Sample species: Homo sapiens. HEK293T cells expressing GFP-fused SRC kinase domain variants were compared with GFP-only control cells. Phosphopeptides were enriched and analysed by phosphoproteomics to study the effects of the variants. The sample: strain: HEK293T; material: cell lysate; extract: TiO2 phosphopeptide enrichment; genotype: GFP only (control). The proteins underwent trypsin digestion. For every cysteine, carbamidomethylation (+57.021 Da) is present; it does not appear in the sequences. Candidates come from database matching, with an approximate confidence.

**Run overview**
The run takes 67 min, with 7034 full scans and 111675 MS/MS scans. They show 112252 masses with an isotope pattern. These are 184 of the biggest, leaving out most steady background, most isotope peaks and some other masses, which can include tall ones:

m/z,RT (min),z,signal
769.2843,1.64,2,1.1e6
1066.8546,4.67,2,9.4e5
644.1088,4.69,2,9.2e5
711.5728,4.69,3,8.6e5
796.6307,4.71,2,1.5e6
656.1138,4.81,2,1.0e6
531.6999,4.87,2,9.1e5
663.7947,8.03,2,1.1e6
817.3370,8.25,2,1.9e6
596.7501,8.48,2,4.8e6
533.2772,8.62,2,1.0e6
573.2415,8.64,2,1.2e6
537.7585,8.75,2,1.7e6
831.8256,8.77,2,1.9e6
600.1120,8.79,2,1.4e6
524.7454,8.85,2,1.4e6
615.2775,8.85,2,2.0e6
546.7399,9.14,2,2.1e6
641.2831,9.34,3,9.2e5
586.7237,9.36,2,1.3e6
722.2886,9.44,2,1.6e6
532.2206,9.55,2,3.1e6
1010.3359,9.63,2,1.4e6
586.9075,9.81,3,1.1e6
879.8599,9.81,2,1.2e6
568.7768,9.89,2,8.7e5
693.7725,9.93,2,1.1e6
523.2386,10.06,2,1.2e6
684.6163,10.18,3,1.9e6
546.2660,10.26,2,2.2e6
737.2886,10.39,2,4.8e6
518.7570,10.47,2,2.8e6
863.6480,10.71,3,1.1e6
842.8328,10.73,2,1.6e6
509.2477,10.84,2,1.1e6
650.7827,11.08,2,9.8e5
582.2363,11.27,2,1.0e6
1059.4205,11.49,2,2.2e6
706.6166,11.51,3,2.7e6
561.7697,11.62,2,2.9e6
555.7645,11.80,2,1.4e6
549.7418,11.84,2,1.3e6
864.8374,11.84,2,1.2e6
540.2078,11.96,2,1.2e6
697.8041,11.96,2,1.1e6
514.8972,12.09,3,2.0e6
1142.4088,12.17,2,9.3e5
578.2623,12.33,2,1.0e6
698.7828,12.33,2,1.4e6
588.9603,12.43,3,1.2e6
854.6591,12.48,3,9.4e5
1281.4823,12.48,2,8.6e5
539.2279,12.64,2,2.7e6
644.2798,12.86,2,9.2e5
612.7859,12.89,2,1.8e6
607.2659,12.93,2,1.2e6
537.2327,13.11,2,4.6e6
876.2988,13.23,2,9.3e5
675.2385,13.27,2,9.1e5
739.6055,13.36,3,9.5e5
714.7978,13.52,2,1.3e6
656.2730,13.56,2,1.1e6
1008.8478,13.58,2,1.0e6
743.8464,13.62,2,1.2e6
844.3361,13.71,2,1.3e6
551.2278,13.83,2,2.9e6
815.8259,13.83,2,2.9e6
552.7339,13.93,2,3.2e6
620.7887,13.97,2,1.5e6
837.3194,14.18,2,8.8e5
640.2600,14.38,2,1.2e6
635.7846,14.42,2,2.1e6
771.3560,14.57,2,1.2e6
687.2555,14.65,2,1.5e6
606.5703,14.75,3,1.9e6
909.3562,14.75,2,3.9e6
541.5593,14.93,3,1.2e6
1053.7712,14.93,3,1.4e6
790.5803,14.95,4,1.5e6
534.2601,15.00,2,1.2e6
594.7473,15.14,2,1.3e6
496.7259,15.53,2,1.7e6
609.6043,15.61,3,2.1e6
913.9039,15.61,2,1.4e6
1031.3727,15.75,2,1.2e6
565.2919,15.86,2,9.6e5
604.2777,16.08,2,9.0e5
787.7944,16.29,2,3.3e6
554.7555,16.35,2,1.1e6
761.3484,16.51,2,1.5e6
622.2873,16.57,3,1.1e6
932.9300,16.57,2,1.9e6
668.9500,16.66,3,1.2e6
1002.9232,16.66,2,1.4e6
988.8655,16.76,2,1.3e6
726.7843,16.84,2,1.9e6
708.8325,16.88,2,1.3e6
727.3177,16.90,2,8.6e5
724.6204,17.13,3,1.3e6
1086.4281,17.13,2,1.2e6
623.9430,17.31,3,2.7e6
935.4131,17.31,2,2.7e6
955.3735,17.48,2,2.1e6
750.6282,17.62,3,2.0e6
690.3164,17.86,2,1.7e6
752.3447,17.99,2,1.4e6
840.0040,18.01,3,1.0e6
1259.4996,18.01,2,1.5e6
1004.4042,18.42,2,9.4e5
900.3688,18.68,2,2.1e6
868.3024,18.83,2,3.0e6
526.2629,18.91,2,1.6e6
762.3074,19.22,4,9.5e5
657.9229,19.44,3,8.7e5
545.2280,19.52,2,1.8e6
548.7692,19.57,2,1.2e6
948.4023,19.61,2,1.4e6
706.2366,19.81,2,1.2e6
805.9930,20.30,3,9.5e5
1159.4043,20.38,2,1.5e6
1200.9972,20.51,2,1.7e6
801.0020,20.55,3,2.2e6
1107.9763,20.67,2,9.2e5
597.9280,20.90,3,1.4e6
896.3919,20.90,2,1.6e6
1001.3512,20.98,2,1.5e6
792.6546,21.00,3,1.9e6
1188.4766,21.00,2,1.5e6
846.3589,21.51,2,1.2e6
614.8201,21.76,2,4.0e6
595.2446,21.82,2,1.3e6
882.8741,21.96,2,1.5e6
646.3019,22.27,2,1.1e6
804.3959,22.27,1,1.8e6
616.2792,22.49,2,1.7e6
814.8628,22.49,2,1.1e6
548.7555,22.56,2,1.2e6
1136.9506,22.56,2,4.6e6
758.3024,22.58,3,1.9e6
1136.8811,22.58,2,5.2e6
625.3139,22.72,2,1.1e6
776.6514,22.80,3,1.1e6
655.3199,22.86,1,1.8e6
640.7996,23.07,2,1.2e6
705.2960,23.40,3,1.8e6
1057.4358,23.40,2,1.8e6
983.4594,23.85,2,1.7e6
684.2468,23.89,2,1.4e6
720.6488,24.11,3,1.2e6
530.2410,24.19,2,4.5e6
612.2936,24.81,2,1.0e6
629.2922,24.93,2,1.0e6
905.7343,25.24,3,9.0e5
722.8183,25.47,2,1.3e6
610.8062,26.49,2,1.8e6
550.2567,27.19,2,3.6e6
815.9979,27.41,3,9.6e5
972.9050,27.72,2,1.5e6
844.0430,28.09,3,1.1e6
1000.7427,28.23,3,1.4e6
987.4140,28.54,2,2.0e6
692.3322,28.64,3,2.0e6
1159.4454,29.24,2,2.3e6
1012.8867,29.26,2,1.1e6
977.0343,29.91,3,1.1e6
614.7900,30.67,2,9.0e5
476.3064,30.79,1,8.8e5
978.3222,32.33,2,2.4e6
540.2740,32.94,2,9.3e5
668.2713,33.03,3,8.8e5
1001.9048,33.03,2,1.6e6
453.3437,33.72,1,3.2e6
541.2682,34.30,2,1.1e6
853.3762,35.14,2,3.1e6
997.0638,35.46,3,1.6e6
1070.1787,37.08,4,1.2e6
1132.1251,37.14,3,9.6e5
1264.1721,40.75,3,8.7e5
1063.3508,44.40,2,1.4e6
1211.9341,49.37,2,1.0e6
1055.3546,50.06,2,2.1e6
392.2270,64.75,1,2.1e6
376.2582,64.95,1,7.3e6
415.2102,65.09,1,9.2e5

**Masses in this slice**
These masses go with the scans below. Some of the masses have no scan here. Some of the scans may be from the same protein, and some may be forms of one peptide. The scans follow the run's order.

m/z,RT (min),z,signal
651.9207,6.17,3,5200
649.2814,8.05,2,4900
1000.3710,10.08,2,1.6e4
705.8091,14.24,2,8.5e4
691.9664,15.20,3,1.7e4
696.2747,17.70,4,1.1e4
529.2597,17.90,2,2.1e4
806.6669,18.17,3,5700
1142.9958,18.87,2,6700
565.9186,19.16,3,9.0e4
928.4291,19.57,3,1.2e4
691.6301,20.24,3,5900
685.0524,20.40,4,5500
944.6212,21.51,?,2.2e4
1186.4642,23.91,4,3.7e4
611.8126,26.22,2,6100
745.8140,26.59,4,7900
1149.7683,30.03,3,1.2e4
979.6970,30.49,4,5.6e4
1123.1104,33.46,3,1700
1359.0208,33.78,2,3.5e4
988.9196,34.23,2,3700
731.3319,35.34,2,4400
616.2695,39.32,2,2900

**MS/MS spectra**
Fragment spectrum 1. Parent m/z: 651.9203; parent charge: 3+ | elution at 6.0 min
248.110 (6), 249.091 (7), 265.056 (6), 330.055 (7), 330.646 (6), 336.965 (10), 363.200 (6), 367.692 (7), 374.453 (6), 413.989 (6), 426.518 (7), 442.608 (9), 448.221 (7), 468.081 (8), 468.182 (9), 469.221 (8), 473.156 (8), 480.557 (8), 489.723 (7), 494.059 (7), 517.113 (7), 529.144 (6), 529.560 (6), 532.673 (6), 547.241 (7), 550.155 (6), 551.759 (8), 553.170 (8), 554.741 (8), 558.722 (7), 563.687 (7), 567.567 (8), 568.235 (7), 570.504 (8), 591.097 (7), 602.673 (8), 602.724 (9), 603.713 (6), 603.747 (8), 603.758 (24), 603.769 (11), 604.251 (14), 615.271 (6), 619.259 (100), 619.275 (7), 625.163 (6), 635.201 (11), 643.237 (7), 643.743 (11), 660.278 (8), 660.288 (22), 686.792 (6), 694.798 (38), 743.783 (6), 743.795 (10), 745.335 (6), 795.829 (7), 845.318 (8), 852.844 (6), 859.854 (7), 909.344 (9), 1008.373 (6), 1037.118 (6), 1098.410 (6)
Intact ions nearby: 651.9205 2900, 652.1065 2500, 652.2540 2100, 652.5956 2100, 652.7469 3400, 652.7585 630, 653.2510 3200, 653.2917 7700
Peptide call: HQSDPS(ph)EDEDERSSQK
Conf.: 90%
Protein: Serine/threonine-protein kinase Sgk3 (SGK3, Q96BR1)
Marked peaks: 248.110 -> b2-H2O, 367.692 -> y6 2+, 468.182 -> b4, 489.723 -> y8 2+, 547.241 -> y9 2+, 553.170 -> b9 2+, 619.259 -> precursor-H3PO4 3+, 694.798 -> y12-H3PO4 2+, 743.783 -> y12 2+, 795.829 -> y14-H3PO4 2+, 859.854 -> y15-H3PO4 2+

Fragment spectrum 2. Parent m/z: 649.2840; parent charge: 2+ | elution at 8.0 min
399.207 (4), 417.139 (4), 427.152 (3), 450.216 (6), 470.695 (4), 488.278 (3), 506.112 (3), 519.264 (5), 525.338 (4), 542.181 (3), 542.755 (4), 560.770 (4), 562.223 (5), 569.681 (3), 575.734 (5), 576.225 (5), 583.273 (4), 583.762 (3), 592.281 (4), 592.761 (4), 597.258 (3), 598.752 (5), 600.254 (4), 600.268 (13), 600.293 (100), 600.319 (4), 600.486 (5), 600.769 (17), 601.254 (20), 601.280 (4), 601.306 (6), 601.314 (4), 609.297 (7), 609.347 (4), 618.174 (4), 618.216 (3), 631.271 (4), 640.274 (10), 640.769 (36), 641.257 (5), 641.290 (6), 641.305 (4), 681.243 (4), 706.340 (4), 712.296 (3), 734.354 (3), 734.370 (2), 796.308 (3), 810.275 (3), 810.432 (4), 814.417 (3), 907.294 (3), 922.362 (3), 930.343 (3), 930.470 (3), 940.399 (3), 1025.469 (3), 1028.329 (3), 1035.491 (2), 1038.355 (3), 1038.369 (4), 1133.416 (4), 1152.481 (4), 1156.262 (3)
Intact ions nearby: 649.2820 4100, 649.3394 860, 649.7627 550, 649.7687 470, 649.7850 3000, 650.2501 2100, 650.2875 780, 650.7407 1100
Peptide call: NRQS(ph)DENNLK
Conf.: 98%
Protein: Protein ILRUN (ILRUN, Q9H6K1)
Marked peaks: 399.207 -> b3, 470.695 -> b8-H3PO4 2+, 488.278 -> y4, 576.225 -> b9 2+, 600.293 -> precursor-H3PO4 2+, 640.274 -> precursor-H2O 2+, 640.769 -> precursor-NH3 2+, 681.243 -> b5, 712.296 -> b6-H3PO4, 810.275 -> b6, 907.294 -> b7-NH3, 940.399 -> b8-H3PO4, 1038.369 -> b8, 1133.416 -> b9-H2O

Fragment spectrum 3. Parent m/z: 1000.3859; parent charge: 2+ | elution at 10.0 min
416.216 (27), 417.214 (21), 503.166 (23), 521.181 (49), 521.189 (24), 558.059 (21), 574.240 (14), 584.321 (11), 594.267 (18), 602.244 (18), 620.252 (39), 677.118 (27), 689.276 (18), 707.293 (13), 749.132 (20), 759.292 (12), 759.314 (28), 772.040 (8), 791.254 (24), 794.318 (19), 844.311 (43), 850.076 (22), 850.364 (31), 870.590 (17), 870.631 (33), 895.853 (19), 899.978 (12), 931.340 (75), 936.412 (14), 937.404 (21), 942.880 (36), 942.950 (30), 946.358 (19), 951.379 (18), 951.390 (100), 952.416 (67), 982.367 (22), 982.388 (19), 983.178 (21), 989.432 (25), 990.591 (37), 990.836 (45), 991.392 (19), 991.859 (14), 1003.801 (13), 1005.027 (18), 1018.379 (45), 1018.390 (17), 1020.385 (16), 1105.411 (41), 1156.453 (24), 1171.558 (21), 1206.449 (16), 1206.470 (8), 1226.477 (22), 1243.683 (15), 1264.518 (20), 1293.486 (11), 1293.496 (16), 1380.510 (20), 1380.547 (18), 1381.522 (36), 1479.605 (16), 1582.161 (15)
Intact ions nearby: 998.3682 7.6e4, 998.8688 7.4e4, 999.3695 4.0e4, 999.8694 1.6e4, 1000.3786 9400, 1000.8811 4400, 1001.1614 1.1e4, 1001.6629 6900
Peptide call: DSGSSSVSSTSSSSSSS(ph)PGDK
Conf.: 65%
Other possibilities: DSGSSSVSSTSSSSSS(ph)SPGDK (prob. 25%); DSGSSSVSSTSSSSS(ph)SSPGDK (prob. 10%)
The fragments leave the site open.
Protein: Zinc finger protein 703 (ZNF703, Q9H7S9)
Marked peaks (best match): 416.216 -> y4, 503.166 -> b6-H2O, 521.181 -> b6, 602.244 -> b7-H2O, 620.252 -> b7, 689.276 -> b8-H2O, 707.293 -> b8, 794.318 -> b9, 844.311 -> y8, 850.364 -> y19-H3PO4 2+, 931.340 -> y9, 942.880 -> y20 2+, 951.390 -> precursor-H3PO4 2+, 982.388 -> b11, 991.392 -> precursor-H2O 2+, 991.859 -> precursor-NH3 2+, 1018.379 -> y10, 1105.411 -> y11, 1156.453 -> b13, 1206.449 -> y12, 1293.486 -> y13, 1380.510 -> y14, 1479.605 -> y15

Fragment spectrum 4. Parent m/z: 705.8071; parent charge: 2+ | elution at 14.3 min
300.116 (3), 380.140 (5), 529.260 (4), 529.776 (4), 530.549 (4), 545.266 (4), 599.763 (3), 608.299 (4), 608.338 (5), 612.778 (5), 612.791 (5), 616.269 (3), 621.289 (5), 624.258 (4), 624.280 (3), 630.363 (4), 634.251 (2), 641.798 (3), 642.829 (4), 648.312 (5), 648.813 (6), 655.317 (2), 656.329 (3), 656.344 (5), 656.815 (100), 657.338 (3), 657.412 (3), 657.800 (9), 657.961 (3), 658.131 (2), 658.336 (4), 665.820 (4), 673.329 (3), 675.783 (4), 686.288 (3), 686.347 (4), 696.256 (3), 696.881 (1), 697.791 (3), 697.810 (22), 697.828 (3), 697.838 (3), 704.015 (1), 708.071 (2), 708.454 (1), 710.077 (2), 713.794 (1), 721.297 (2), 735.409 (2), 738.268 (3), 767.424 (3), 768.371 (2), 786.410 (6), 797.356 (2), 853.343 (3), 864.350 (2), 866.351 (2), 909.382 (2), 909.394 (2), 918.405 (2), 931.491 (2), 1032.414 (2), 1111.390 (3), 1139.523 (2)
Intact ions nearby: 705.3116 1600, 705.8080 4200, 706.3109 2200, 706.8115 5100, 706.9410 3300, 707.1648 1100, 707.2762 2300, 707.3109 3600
Peptide call: ADS(ph)DRIQPSADR
Conf.: 90%
Protein: Pleckstrin homology domain-containing family O member 1 (PLEKHO1, Q53GL0)
Marked peaks: 545.266 -> y5, 612.778 -> y10 2+, 621.289 -> y11-H3PO4 2+, 655.317 -> y6-H2O, 656.815 -> precursor-H3PO4 2+, 673.329 -> y6, 738.268 -> b6, 768.371 -> b7-H3PO4, 786.410 -> y7, 866.351 -> b7, 1032.414 -> b9-H2O

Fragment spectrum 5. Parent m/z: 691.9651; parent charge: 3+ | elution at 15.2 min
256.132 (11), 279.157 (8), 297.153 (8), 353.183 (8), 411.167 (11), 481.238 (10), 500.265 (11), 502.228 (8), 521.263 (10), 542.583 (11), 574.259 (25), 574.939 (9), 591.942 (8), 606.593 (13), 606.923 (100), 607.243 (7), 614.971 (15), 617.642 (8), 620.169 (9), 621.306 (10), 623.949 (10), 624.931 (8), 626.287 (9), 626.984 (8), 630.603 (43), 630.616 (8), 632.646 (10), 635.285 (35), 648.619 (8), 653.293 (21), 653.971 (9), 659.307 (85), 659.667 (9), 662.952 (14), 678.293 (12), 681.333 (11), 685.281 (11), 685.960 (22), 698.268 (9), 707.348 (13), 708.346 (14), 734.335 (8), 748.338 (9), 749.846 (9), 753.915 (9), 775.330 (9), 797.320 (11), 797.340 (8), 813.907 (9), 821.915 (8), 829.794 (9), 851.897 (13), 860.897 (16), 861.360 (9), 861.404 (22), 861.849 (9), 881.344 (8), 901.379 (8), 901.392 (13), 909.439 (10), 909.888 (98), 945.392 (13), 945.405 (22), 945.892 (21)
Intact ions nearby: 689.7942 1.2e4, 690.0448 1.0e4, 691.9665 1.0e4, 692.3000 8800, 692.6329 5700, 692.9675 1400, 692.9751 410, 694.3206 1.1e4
Peptide call: SPAPGAPTRS(ph)PST(ph)PAKS(ph)PK
Conf.: 45%
Other possibilities: SPAPGAPTRSPS(ph)T(ph)PAKS(ph)PK (prob. 15%); SPAPGAPTRS(ph)PS(ph)TPAKS(ph)PK (prob. 10%); SPAPGAPT(ph)RSPST(ph)PAKS(ph)PK (prob. 5%)
The fragments leave the site open.
Protein: Myb-binding protein 1A (MYBBP1A, Q9BQG0), if the peptide is right
Marked peaks (best match): 256.132 -> b3, 353.183 -> b4, 411.167 -> y3, 481.238 -> b6, 606.923 -> y16 3+, 630.603 -> y17 3+, 635.285 -> b13-H3PO4 2+, 659.307 -> precursor-H3PO4 3+, 662.952 -> y18 3+, 685.960 -> precursor-H2O 3+, 698.268 -> y11 2+, 707.348 -> y6, 748.338 -> y13-H3PO4 2+, 797.320 -> y13 2+, 860.897 -> y16-H3PO4 2+, 861.360 -> y15 2+, 861.404 -> y16-H3PO4 2+ M+1, 901.379 -> y16-NH3 2+, 909.888 -> y16 2+, 945.405 -> y17 2+

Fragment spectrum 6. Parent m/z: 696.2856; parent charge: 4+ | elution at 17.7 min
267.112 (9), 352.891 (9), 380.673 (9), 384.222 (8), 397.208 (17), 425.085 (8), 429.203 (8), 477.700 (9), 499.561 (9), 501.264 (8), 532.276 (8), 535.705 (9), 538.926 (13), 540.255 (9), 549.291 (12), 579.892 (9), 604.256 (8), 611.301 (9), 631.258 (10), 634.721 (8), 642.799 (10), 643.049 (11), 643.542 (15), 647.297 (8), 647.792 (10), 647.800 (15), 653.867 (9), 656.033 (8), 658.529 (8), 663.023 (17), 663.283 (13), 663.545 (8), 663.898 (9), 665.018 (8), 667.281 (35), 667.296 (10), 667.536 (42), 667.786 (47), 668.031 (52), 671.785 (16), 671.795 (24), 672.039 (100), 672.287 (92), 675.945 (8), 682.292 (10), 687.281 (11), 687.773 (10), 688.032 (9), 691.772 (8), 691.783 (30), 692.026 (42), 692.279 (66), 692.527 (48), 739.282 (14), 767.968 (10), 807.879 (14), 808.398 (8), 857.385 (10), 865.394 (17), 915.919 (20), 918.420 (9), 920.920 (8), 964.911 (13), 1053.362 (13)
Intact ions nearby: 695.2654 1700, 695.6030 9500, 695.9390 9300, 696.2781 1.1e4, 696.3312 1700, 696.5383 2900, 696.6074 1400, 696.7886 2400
Peptide call: QRGS(ph)ETDTDS(ph)EIHESASDKDSLSK
Conf.: 50%
Other possibilities: QRGS(ph)ETDTDSEIHES(ph)ASDKDSLSK (prob. 15%); QRGS(ph)ETDTDSEIHESAS(ph)DKDSLSK (prob. 10%); QRGSET(ph)DTDS(ph)EIHESASDKDSLSK (prob. 5%)
The fragments leave the site open.
Protein: Protein PRRC2C (PRRC2C, Q9Y520), if the peptide is right
Marked peaks (best match): 540.255 -> b5-H3PO4, 549.291 -> y5, 634.721 -> b11-H3PO4 2+, 671.785 -> precursor-H3PO4 4+, 691.783 -> precursor-H2O 4+, 692.026 -> precursor-NH3 4+, 692.279 -> precursor-NH3 4+ M+1, 692.527 -> precursor-NH3 4+ M+2, 739.282 -> b6, 807.879 -> y15-H3PO4 2+, 857.385 -> b8-H3PO4, 865.394 -> y16-H3PO4 2+, 915.919 -> y17-H3PO4 2+, 964.911 -> y17 2+, 1053.362 -> b18 2+

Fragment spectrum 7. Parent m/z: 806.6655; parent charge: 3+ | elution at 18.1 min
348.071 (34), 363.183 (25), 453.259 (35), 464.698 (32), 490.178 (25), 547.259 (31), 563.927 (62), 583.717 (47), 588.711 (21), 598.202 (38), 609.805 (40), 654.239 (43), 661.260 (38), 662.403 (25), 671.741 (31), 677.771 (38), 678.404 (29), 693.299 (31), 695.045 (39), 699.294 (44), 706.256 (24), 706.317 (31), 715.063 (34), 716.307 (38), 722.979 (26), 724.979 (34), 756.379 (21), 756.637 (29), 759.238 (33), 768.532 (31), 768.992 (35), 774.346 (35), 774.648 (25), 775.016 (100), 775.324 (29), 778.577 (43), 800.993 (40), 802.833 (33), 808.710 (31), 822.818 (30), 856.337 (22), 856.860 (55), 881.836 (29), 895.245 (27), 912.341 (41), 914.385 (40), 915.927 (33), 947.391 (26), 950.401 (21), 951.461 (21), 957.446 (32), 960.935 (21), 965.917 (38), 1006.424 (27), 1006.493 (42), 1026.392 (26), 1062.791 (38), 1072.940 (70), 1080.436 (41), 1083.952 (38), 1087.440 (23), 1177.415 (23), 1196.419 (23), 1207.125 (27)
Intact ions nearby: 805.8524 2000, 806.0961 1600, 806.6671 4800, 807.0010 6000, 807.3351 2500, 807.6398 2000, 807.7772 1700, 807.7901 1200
Peptide call: GSETDTDSEIHESAS(ph)DKDSLSK
Conf.: 25%
Other possibilities: GSETDTDSEIHESASDKDS(ph)LSK (prob. 15%); GSETDTDSEIHES(ph)ASDKDSLSK (prob. 10%); GSETDTDSEIHESASDKDSLS(ph)K (prob. 10%)
The fragments leave the site open.
Protein: Protein PRRC2C (PRRC2C, Q9Y520), if the peptide is right
Marked peaks (best match): 490.178 -> b5, 706.256 -> b7, 800.993 -> precursor-NH3 3+, 856.860 -> y15 2+, 914.385 -> y16 2+, 915.927 -> y17-H3PO4 2+, 1072.940 -> y19 2+, 1087.440 -> b21-H3PO4 2+

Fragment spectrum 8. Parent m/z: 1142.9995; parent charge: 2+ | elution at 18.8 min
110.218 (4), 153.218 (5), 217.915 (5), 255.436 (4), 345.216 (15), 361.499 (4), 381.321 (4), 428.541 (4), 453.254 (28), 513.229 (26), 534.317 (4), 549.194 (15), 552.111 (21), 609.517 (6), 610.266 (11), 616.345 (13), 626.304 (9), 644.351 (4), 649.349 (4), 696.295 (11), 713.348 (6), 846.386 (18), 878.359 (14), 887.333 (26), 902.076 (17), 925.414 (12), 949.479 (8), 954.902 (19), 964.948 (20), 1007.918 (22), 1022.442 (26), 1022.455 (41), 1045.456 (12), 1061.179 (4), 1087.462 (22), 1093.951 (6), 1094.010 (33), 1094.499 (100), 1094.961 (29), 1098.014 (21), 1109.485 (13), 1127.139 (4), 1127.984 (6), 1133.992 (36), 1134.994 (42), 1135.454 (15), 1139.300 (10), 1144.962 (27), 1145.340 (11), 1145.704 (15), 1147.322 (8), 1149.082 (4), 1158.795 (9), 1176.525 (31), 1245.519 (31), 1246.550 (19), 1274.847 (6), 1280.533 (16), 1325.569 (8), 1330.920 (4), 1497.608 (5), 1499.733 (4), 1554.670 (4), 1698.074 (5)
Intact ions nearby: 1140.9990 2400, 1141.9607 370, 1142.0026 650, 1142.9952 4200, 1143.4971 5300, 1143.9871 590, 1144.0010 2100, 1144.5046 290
Peptide call: LASSPSTSDGGTDSPGTASPS(ph)PTK
Conf.: 60%
Other possibilities: LASSPSTSDGGTDSPGTAS(ph)PSPTK (prob. 25%)
The fragments leave the site open.
Protein: BTB/POZ domain-containing protein KCTD3 (KCTD3, Q9Y597)
Marked peaks (best match): 345.216 -> y3, 626.304 -> b7-H2O, 696.295 -> y6, 713.348 -> b8-H2O, 846.386 -> b9, 925.414 -> y9, 954.902 -> y20-H2O 2+, 1022.455 -> y10, 1094.010 -> precursor-H3PO4 2+, 1109.485 -> y11, 1133.992 -> precursor-H2O 2+, 1245.519 -> b14-H2O, 1325.569 -> y13

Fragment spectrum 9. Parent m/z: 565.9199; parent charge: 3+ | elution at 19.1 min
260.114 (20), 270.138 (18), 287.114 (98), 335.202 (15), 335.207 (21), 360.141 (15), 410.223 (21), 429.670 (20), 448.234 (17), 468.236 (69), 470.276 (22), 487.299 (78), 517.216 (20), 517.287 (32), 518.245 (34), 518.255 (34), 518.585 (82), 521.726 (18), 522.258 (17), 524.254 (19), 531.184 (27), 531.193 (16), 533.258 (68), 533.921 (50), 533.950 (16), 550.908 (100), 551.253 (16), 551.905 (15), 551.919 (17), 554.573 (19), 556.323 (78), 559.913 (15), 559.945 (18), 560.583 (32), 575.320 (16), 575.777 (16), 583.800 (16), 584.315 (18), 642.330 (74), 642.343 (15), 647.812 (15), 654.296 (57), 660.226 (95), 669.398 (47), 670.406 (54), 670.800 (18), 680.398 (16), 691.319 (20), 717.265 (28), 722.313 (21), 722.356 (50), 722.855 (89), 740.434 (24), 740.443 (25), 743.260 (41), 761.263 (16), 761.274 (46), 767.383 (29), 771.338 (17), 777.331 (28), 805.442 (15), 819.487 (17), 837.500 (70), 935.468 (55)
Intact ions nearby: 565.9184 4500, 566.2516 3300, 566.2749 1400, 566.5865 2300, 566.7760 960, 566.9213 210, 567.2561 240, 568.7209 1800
Peptide call: T(ph)GYGVEELIS(ph)ALQR
Conf.: 50%
Other possibilities: TGY(ph)GVEELIS(ph)ALQR (prob. 40%)
The fragments leave the site open.
Protein: Nitric oxide-associated protein 1 (NOA1, Q8NC60)
Marked peaks (best match): 335.207 -> y6-H3PO4 2+, 470.276 -> y4-NH3, 487.299 -> y4, 533.258 -> precursor-H3PO4 3+, 556.323 -> y5-H3PO4, 559.913 -> precursor-H2O 3+, 647.812 -> y11 2+, 654.296 -> y5, 669.398 -> y6-H3PO4, 767.383 -> y6

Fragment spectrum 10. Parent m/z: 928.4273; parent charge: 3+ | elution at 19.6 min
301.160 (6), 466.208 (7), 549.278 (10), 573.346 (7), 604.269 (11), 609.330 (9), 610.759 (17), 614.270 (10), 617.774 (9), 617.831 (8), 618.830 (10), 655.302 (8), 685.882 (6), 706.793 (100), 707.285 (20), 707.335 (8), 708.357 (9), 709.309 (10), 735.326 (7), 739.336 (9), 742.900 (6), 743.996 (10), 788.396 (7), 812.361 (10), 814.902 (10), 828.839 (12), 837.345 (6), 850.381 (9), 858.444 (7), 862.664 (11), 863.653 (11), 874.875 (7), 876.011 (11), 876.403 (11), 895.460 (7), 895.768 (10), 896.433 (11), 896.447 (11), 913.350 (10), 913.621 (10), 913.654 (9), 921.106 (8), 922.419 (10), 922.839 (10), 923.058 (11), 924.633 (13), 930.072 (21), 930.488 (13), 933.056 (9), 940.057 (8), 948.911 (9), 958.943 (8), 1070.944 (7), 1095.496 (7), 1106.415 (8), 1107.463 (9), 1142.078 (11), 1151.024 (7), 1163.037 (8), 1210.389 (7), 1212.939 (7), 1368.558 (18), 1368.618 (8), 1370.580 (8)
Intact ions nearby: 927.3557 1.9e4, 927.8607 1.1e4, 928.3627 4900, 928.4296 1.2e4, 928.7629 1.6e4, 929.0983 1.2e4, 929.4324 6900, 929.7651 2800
Peptide call: DAAAHLQTSHKPSAEDAEGQS(ph)PLSQK
Conf.: 70%
Other possibilities: DAAAHLQTSHKPSAEDAEGQSPLS(ph)QK (prob. 20%)
The fragments leave the site open.
Protein: Nuclear receptor-binding factor 2 (NRBF2, Q96F24)
Marked peaks (best match): 466.208 -> b5, 707.335 -> b7, 708.357 -> b14 2+, 739.336 -> y6, 812.361 -> y15 2+, 850.381 -> y7-NH3, 876.403 -> y16 2+, 895.768 -> precursor-H3PO4 3+, 922.419 -> precursor-H2O 3+, 958.943 -> b19 2+, 1107.463 -> y10-NH3, 1151.024 -> y21-NH3 2+, 1368.558 -> y12

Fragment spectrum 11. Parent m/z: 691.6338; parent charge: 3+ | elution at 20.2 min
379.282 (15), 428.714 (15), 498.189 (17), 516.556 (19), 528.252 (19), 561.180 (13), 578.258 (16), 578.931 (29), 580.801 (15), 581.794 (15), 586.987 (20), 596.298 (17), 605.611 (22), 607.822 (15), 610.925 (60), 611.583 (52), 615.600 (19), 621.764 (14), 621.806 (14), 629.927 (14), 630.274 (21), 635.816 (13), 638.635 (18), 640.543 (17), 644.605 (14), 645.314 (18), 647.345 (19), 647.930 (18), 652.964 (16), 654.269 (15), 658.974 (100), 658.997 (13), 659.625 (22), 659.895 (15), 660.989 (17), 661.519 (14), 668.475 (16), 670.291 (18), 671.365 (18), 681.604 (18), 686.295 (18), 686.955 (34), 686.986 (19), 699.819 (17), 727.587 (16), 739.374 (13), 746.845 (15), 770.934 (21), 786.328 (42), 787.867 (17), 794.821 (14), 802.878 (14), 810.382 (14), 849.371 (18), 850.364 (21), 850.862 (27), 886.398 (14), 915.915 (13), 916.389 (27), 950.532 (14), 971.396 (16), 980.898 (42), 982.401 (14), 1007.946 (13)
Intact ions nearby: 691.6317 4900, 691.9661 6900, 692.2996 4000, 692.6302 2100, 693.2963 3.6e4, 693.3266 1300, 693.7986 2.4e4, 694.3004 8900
Peptide call: LEMQS(ph)DEECDRKPLSR
Conf.: 85%
Protein: Zinc finger protein Helios (IKZF2, Q9UKS7)
Marked peaks: 580.801 -> y9 2+, 610.925 -> y14 3+, 645.314 -> y10 2+, 658.974 -> precursor-H3PO4 3+, 786.328 -> y12 2+, 850.364 -> y13 2+, 850.862 -> y13 2+ M+1, 971.396 -> y15-H2O 2+

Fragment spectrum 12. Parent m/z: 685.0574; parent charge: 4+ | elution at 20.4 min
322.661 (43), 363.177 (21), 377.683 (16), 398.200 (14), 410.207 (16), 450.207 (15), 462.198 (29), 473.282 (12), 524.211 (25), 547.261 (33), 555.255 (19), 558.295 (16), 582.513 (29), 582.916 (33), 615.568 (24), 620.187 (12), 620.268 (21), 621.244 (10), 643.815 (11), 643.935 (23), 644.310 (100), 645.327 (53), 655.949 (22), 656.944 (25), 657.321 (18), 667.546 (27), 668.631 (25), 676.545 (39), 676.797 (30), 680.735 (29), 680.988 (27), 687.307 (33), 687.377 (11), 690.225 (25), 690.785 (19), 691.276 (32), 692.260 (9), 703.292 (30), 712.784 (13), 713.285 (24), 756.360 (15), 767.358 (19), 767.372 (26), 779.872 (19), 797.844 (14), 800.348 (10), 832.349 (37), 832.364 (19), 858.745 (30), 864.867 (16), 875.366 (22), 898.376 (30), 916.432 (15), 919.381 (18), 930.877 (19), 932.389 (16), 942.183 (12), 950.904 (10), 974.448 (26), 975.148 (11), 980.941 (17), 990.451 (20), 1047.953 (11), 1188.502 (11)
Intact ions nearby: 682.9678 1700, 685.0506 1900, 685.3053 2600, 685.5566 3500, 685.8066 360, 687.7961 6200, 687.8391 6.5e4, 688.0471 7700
Peptide call: RKSEDGT(ph)PAEDGTPAATGGSQPPSMGR
Conf.: 50%
Other possibilities: RKS(ph)EDGTPAEDGTPAATGGSQPPSMGR (prob. 20%); RKSEDGTPAEDGT(ph)PAATGGSQPPSMGR (prob. 15%)
The fragments leave the site open.
Protein: Myb-binding protein 1A (MYBBP1A, Q9BQG0)
Marked peaks (best match): 322.661 -> y6 2+, 363.177 -> y3, 377.683 -> y7-H2O 2+, 398.200 -> internal PAATG, 450.207 -> y4, 547.261 -> y5, 644.310 -> y6, 655.949 -> b20 3+, 657.321 -> y14 2+, 712.784 -> b13 2+, 756.360 -> b7-H3PO4, 832.349 -> b16 2+, 916.432 -> y9, 930.877 -> b19-H2O 2+

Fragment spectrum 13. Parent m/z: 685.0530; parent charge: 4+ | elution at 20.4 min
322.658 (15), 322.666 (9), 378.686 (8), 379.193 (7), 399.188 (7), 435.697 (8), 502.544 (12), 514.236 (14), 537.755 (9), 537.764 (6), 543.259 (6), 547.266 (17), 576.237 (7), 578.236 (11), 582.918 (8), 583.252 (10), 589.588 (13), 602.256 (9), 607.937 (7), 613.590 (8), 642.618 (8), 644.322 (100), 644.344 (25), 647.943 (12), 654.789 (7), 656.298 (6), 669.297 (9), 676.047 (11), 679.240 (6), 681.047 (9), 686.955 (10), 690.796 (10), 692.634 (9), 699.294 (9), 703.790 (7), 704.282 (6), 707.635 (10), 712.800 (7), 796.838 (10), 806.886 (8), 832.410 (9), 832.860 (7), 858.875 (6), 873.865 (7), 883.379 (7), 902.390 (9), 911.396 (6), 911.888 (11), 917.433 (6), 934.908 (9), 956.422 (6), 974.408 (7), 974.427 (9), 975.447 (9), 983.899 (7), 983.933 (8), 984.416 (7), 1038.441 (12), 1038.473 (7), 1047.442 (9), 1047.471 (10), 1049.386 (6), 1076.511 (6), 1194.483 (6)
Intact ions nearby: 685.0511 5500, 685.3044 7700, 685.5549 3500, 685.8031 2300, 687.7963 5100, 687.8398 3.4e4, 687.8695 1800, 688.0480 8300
Peptide call: RKSEDGT(ph)PAEDGTPAATGGSQPPSMGR
Conf.: 65%
Other possibilities: RKS(ph)EDGTPAEDGTPAATGGSQPPSMGR (prob. 20%); RKSEDGTPAEDGT(ph)PAATGGSQPPSMGR (prob. 5%)
The fragments leave the site open.
Protein: Myb-binding protein 1A (MYBBP1A, Q9BQG0)
Marked peaks (best match): 322.666 -> y6 2+, 378.686 -> b7-H3PO4 2+, 537.755 -> y11 2+, 547.266 -> y5, 576.237 -> b10 2+, 607.937 -> b18 3+, 644.322 -> y6, 656.298 -> b6-NH3, 703.790 -> b13-H2O 2+, 704.282 -> b13-NH3 2+, 712.800 -> b13 2+, 796.838 -> b15 2+, 873.865 -> b17-H2O 2+, 902.390 -> b18-H2O 2+, 911.396 -> b18 2+, 956.422 -> y10-NH3, 974.408 -> b20-H2O 2+, 983.933 -> y21-H3PO4 2+, 1038.441 -> b21-H2O 2+, 1047.442 -> b21 2+

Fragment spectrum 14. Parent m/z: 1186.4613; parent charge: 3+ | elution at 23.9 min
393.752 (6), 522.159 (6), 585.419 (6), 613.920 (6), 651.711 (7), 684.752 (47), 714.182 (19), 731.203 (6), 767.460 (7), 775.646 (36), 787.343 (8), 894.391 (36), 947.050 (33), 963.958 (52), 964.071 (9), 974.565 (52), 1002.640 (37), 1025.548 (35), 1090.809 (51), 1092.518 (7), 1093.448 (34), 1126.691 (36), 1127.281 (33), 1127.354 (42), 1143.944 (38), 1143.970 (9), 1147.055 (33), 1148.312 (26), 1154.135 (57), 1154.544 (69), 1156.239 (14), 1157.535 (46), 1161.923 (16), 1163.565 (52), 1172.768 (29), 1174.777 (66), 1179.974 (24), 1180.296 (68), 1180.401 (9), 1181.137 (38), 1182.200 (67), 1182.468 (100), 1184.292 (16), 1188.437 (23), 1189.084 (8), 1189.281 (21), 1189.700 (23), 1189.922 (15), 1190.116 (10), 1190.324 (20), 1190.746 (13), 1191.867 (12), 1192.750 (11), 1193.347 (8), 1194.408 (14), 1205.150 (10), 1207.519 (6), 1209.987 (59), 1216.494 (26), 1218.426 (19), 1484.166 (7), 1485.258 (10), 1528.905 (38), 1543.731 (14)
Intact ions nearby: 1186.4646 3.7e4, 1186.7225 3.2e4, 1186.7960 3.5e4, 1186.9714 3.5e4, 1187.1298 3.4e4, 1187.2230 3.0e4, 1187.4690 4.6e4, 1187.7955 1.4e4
Peptide call: no peptide assigned

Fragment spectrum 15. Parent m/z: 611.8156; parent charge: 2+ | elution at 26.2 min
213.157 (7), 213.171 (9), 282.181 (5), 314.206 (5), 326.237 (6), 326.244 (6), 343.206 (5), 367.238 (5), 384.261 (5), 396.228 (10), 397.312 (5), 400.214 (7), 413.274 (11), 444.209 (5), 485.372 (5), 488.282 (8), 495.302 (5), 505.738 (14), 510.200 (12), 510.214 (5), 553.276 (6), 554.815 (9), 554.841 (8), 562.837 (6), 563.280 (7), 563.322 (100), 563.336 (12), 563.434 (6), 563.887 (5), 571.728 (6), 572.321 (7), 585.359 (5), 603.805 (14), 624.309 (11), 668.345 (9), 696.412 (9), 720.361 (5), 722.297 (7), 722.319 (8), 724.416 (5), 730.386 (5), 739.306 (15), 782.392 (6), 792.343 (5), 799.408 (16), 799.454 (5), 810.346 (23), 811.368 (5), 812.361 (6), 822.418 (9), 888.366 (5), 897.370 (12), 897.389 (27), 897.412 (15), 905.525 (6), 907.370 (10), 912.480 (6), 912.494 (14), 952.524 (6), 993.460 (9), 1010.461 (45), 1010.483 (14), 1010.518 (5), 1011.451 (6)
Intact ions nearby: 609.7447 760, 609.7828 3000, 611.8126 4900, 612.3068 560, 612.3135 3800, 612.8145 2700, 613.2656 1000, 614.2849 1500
Peptide call: VLLSAQTS(ph)PAR
Conf.: 98%
Protein: Fas-activated serine/threonine kinase (FASTK, Q14296)
Marked peaks: 213.157 -> b2, 314.206 -> internal LLS, 326.244 -> b3, 343.206 -> y3, 400.214 -> y8-H3PO4 2+, 413.274 -> b4, 505.738 -> y9 2+, 510.214 -> y4, 553.276 -> y10-H2O 2+, 722.297 -> y6-NH3, 739.306 -> y6, 792.343 -> y7-H2O, 799.408 -> y8-H3PO4, 810.346 -> y7, 897.389 -> y8, 912.494 -> y9-H3PO4, 993.460 -> y9-NH3, 1010.461 -> y9

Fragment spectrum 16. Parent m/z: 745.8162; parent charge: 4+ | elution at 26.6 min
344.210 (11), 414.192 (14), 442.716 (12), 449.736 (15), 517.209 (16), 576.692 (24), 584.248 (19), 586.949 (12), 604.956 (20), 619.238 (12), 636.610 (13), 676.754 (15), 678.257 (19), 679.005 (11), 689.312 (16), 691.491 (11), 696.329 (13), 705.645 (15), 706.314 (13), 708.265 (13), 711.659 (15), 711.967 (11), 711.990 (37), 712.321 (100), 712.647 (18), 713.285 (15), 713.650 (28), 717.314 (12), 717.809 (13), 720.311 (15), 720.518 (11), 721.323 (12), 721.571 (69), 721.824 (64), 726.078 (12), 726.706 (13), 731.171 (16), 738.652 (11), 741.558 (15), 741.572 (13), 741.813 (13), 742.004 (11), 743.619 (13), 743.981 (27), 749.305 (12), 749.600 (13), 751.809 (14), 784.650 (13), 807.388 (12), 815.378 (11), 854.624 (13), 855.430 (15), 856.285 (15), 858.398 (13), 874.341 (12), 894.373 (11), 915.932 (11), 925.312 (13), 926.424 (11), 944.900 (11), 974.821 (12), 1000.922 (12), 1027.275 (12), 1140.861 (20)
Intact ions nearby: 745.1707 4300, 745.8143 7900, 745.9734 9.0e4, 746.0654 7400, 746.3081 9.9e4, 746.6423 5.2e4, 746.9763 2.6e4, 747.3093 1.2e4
Peptide call: DGSS(ph)KSDHEELSGSSTNLADHNPSSWR
Conf.: 20%
Other possibilities: DGSSKS(ph)DHEELSGSSTNLADHNPSSWR (prob. 20%); DGS(ph)SKSDHEELSGSSTNLADHNPSSWR (prob. 15%)
The fragments leave the site open.
Protein: Homeobox protein Meis2 (MEIS2, O14770), if the peptide is right
Marked peaks (best match): 576.692 -> b10 2+, 584.248 -> b11-H3PO4 2+, 676.754 -> b12 2+, 696.329 -> y19 3+, 721.323 -> precursor-H3PO4 4+, 741.558 -> precursor-NH3 4+, 741.813 -> precursor-NH3 4+ M+1, 742.004 -> y20 3+, 858.398 -> y16 2+

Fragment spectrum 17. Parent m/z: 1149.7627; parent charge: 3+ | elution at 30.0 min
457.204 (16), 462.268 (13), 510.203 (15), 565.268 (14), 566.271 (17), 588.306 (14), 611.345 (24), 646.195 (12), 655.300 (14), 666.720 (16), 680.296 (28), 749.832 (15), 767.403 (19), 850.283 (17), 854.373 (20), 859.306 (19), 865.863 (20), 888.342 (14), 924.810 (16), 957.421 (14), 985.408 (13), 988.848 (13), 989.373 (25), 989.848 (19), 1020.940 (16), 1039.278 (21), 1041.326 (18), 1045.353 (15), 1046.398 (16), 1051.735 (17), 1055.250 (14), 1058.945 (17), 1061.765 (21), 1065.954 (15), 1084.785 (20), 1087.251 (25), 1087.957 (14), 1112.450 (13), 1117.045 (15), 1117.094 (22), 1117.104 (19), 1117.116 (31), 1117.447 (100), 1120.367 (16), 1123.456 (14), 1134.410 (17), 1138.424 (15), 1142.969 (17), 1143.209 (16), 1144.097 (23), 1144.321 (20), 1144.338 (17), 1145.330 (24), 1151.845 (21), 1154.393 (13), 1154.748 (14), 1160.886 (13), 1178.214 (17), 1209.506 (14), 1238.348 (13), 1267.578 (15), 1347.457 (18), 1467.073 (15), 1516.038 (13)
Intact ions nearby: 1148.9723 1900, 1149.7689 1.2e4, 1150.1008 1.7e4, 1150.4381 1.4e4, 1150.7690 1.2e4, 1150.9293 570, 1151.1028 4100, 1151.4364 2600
Peptide call: TPDLSNQNSSDQANEEWET(ph)AS(ph)ESSDFNER
Conf.: 25%
Other possibilities: T(ph)PDLSNQNSSDQANEEWETAS(ph)ESSDFNER (prob. 10%); TPDLS(ph)NQNSSDQANEEWETAS(ph)ESSDFNER (prob. 10%); TPDLSNQNSS(ph)DQANEEWETAS(ph)ESSDFNER (prob. 10%)
The fragments leave the site open.
Protein: Protein PRRC2C (PRRC2C, Q9Y520), if the peptide is right
Marked peaks (best match): 565.268 -> y4, 680.296 -> y5, 850.283 -> y13-H2O 2+, 854.373 -> y7, 957.421 -> b9, 1045.353 -> y16 2+, 1117.104 -> precursor-H3PO4 3+, 1123.456 -> y10-H3PO4, 1144.097 -> precursor-NH3 3+

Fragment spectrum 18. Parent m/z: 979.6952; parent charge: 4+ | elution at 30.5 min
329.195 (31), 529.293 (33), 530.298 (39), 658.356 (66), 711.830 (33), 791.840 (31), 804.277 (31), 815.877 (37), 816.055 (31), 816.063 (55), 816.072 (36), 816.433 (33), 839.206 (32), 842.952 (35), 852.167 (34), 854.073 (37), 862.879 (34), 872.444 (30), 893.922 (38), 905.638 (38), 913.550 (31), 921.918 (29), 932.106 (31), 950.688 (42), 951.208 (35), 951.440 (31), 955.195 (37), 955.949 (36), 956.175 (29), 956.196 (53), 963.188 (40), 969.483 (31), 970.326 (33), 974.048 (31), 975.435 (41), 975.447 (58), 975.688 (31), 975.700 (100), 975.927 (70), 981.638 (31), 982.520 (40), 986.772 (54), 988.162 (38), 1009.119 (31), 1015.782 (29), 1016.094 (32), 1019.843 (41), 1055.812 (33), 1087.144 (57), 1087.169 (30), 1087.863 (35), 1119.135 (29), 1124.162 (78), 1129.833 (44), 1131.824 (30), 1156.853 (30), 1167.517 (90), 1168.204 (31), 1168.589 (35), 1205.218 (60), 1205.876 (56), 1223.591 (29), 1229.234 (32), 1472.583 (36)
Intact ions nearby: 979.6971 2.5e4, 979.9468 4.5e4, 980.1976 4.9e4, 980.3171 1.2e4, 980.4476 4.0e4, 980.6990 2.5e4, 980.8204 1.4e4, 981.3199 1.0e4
Peptide call: SGSALLQSQSSTEDPKDEPAELKPDSEDLS(ph)SQSSASK
Conf.: 15%
Other possibilities: SGSALLQSQSSTEDPKDEPAELKPDSEDLSS(ph)QSSASK (prob. 10%); SGSALLQSQSSTEDPKDEPAELKPDSEDLSSQS(ph)SASK (prob. 5%); SGSALLQSQSS(ph)TEDPKDEPAELKPDSEDLSSQSSASK (prob. 5%)
The fragments leave the site open.
Protein: E3 ubiquitin-protein ligase BRE1A (RNF20, Q5VTR2), if the peptide is right
Marked peaks (best match): 529.293 -> b6, 872.444 -> b9, 921.918 -> b18-H2O 2+, 955.195 -> precursor-H3PO4 4+, 975.435 -> precursor-NH3 4+, 975.688 -> precursor-NH3 4+ M+1, 1087.144 -> y30 3+, 1129.833 -> y31 3+, 1167.517 -> y32 3+, 1205.218 -> y33 3+

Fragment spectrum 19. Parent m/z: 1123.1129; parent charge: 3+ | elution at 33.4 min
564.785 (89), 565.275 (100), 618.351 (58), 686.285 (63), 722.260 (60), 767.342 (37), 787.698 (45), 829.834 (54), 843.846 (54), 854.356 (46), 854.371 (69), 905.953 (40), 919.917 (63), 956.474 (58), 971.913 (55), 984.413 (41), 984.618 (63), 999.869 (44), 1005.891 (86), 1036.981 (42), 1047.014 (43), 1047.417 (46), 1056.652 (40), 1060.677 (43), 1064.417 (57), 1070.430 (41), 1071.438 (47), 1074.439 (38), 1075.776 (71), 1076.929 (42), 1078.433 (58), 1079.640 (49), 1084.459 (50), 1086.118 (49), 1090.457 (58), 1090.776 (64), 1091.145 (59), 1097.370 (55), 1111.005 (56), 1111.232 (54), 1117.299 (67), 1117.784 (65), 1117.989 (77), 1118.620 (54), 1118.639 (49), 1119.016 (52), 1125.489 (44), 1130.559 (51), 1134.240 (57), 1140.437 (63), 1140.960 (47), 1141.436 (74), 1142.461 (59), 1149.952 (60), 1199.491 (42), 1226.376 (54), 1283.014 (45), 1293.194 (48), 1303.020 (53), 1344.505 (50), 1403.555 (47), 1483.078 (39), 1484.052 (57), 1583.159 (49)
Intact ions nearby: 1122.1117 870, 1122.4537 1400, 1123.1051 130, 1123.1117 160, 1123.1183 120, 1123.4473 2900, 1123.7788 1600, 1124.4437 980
Peptide call: T(ph)PDLSNQNSSDQANEEWETASESSDFNER
Conf.: 20%
Other possibilities: TPDLS(ph)NQNSSDQANEEWETASESSDFNER (prob. 15%); TPDLSNQNSSDQANEEWET(ph)ASESSDFNER (prob. 10%); TPDLSNQNS(ph)SDQANEEWETASESSDFNER (prob. 5%)
The fragments leave the site open.
Protein: Protein PRRC2C (PRRC2C, Q9Y520), if the peptide is right
Marked peaks (best match): 565.275 -> y4, 686.285 -> y12 2+, 767.342 -> y6, 843.846 -> y14 2+, 854.371 -> y7, 1070.430 -> y9, 1071.438 -> y9 M+1, 1090.457 -> precursor-H3PO4 3+

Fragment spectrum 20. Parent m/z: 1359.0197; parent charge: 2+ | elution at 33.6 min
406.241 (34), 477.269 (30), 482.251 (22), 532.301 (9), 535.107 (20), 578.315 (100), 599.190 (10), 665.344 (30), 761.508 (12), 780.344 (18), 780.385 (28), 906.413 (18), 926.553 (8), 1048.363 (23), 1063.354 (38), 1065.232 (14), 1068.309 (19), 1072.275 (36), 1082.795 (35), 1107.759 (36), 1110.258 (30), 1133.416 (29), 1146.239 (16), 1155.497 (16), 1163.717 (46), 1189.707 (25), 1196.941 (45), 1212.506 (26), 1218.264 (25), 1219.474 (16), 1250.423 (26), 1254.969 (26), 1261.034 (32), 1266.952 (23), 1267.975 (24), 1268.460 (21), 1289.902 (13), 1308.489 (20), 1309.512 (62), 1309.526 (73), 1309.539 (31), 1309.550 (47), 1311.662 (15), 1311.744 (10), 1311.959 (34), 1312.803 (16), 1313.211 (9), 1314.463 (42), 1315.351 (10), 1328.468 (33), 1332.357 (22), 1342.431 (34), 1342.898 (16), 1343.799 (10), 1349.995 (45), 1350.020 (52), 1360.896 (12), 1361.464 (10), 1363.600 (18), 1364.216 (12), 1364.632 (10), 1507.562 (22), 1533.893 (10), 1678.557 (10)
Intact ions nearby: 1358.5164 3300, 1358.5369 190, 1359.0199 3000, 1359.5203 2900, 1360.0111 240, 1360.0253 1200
Peptide call: unidentified

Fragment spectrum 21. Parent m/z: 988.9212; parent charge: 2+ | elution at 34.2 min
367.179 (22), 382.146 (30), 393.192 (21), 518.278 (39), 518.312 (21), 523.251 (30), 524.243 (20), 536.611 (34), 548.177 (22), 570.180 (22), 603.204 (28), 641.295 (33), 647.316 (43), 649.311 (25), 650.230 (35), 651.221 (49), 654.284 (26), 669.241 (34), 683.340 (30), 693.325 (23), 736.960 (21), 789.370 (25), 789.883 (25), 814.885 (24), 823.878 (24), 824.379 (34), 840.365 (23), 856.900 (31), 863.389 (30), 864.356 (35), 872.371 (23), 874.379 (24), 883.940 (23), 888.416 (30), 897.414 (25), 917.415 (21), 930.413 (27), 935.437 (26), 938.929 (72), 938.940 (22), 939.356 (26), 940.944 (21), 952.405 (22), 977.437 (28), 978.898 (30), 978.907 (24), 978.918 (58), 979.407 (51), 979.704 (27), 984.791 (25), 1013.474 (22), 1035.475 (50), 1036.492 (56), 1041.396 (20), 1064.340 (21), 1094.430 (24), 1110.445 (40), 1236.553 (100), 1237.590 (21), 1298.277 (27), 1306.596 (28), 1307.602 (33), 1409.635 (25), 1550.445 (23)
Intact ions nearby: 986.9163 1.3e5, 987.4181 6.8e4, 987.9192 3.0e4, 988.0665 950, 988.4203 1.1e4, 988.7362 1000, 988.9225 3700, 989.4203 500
Peptide call: not identified

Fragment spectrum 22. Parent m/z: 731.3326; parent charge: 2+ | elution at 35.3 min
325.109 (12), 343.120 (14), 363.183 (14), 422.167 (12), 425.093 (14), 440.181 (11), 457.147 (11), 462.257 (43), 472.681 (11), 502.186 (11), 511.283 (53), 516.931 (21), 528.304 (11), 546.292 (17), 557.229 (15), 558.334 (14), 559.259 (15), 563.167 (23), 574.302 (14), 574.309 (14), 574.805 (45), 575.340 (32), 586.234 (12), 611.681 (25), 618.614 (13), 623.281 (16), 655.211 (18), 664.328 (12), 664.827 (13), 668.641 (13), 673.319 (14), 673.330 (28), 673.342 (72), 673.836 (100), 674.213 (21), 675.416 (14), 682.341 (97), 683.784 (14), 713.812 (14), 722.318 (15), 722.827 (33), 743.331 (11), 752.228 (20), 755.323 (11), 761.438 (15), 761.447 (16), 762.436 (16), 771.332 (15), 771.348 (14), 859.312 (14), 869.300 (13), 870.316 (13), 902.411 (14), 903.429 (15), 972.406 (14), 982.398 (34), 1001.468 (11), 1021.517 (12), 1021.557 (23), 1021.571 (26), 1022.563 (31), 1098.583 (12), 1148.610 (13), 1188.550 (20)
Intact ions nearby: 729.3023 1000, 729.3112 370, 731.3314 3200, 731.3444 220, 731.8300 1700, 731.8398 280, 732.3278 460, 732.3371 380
Peptide call: ESGS(ph)PYSVLVDTK
Conf.: 95%
Protein: Zinc finger protein 652 (ZNF652, Q9Y2D9)
Marked peaks: 343.120 -> b4-H3PO4, 363.183 -> y3, 440.181 -> b5-H3PO4, 462.257 -> y4, 511.283 -> y9 2+, 574.302 -> y11-H3PO4 2+, 575.340 -> y5, 623.281 -> y11 2+, 682.341 -> precursor-H3PO4 2+, 722.318 -> precursor-H2O 2+, 722.827 -> precursor-NH3 2+, 761.438 -> y7, 869.300 -> b8-H2O, 902.411 -> b9-H3PO4, 982.398 -> b9-H2O, 1021.557 -> y9, 1188.550 -> y10

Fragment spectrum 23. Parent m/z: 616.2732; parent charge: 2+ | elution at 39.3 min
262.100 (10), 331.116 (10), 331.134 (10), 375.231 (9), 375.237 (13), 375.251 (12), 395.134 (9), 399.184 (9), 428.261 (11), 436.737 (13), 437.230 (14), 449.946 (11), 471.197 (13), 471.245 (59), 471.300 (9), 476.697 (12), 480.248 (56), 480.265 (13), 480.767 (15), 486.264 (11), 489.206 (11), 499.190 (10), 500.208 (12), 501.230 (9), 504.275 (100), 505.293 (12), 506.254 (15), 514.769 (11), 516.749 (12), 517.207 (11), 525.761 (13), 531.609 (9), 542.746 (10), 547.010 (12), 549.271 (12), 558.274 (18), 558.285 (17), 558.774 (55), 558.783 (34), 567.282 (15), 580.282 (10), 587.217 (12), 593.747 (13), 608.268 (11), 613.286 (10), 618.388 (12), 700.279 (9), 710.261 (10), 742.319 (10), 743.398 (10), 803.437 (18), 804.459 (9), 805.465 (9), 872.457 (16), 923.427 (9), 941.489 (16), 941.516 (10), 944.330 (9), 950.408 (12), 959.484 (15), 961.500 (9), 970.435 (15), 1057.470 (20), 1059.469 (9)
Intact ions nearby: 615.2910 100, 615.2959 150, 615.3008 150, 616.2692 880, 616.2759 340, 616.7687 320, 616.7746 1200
Peptide call: SSSS(ph)WIESLR
Conf.: 99%
Protein: Phospholipid-transporting ATPase ID (ATP8B2, P98198)
Marked peaks: 262.100 -> b3, 375.237 -> y3, 436.737 -> y7-H3PO4 2+, 480.248 -> y8-H3PO4 2+, 486.264 -> y4-H2O, 504.275 -> y4, 517.207 -> b5-H3PO4, 567.282 -> precursor-H3PO4 2+, 710.261 -> b6-H2O, 803.437 -> y6, 872.457 -> y7-H3PO4, 944.330 -> b8, 959.484 -> y8-H3PO4, 970.435 -> y7, 1057.470 -> y8

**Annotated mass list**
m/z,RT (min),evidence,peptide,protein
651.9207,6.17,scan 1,HQSDPS(ph)EDEDERSSQK,SGK3
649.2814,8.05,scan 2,NRQS(ph)DENNLK,ILRUN
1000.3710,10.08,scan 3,DSGSSSVSSTSSSSSSS(ph)PGDK (site uncertain),ZNF703
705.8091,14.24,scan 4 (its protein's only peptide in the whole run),ADS(ph)DRIQPSADR,PLEKHO1 (rests on one peptide)
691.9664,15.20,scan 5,SPAPGAPTRS(ph)PST(ph)PAKS(ph)PK (only a guess),"MYBBP1A, if the peptide is right"
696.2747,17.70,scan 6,QRGS(ph)ETDTDS(ph)EIHESASDKDSLSK (only a guess),"PRRC2C, if the peptide is right"
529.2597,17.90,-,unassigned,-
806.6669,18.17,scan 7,GSETDTDSEIHESAS(ph)DKDSLSK (only a guess),"PRRC2C, if the peptide is right"
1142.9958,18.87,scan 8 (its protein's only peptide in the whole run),LASSPSTSDGGTDSPGTASPS(ph)PTK (site uncertain),KCTD3 (rests on one peptide)
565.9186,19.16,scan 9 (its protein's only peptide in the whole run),T(ph)GYGVEELIS(ph)ALQR (site uncertain),NOA1 (rests on one peptide)
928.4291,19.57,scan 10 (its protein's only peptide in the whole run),DAAAHLQTSHKPSAEDAEGQS(ph)PLSQK (site uncertain),NRBF2 (rests on one peptide)
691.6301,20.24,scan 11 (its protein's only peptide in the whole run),LEMQS(ph)DEECDRKPLSR,IKZF2 (rests on one peptide)
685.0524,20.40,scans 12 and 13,RKSEDGT(ph)PAEDGTPAATGGSQPPSMGR (site uncertain),MYBBP1A
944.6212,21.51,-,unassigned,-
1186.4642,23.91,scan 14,unassigned,-
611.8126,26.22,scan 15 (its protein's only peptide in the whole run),VLLSAQTS(ph)PAR,FASTK (rests on one peptide)
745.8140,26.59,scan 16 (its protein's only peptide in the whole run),DGSS(ph)KSDHEELSGSSTNLADHNPSSWR (only a guess),"MEIS2, if the peptide is right (rests on one peptide)"
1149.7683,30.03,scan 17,TPDLSNQNSSDQANEEWET(ph)AS(ph)ESSDFNER (only a guess),"PRRC2C, if the peptide is right"
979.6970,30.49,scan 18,SGSALLQSQSSTEDPKDEPAELKPDSEDLS(ph)SQSSASK (only a guess),"RNF20, if the peptide is right"
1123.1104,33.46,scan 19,T(ph)PDLSNQNSSDQANEEWETASESSDFNER (only a guess),"PRRC2C, if the peptide is right"
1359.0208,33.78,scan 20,unassigned,-
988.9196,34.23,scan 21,unassigned,-
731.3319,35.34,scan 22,ESGS(ph)PYSVLVDTK,ZNF652
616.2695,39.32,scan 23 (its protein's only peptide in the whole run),SSSS(ph)WIESLR,ATP8B2 (rests on one peptide)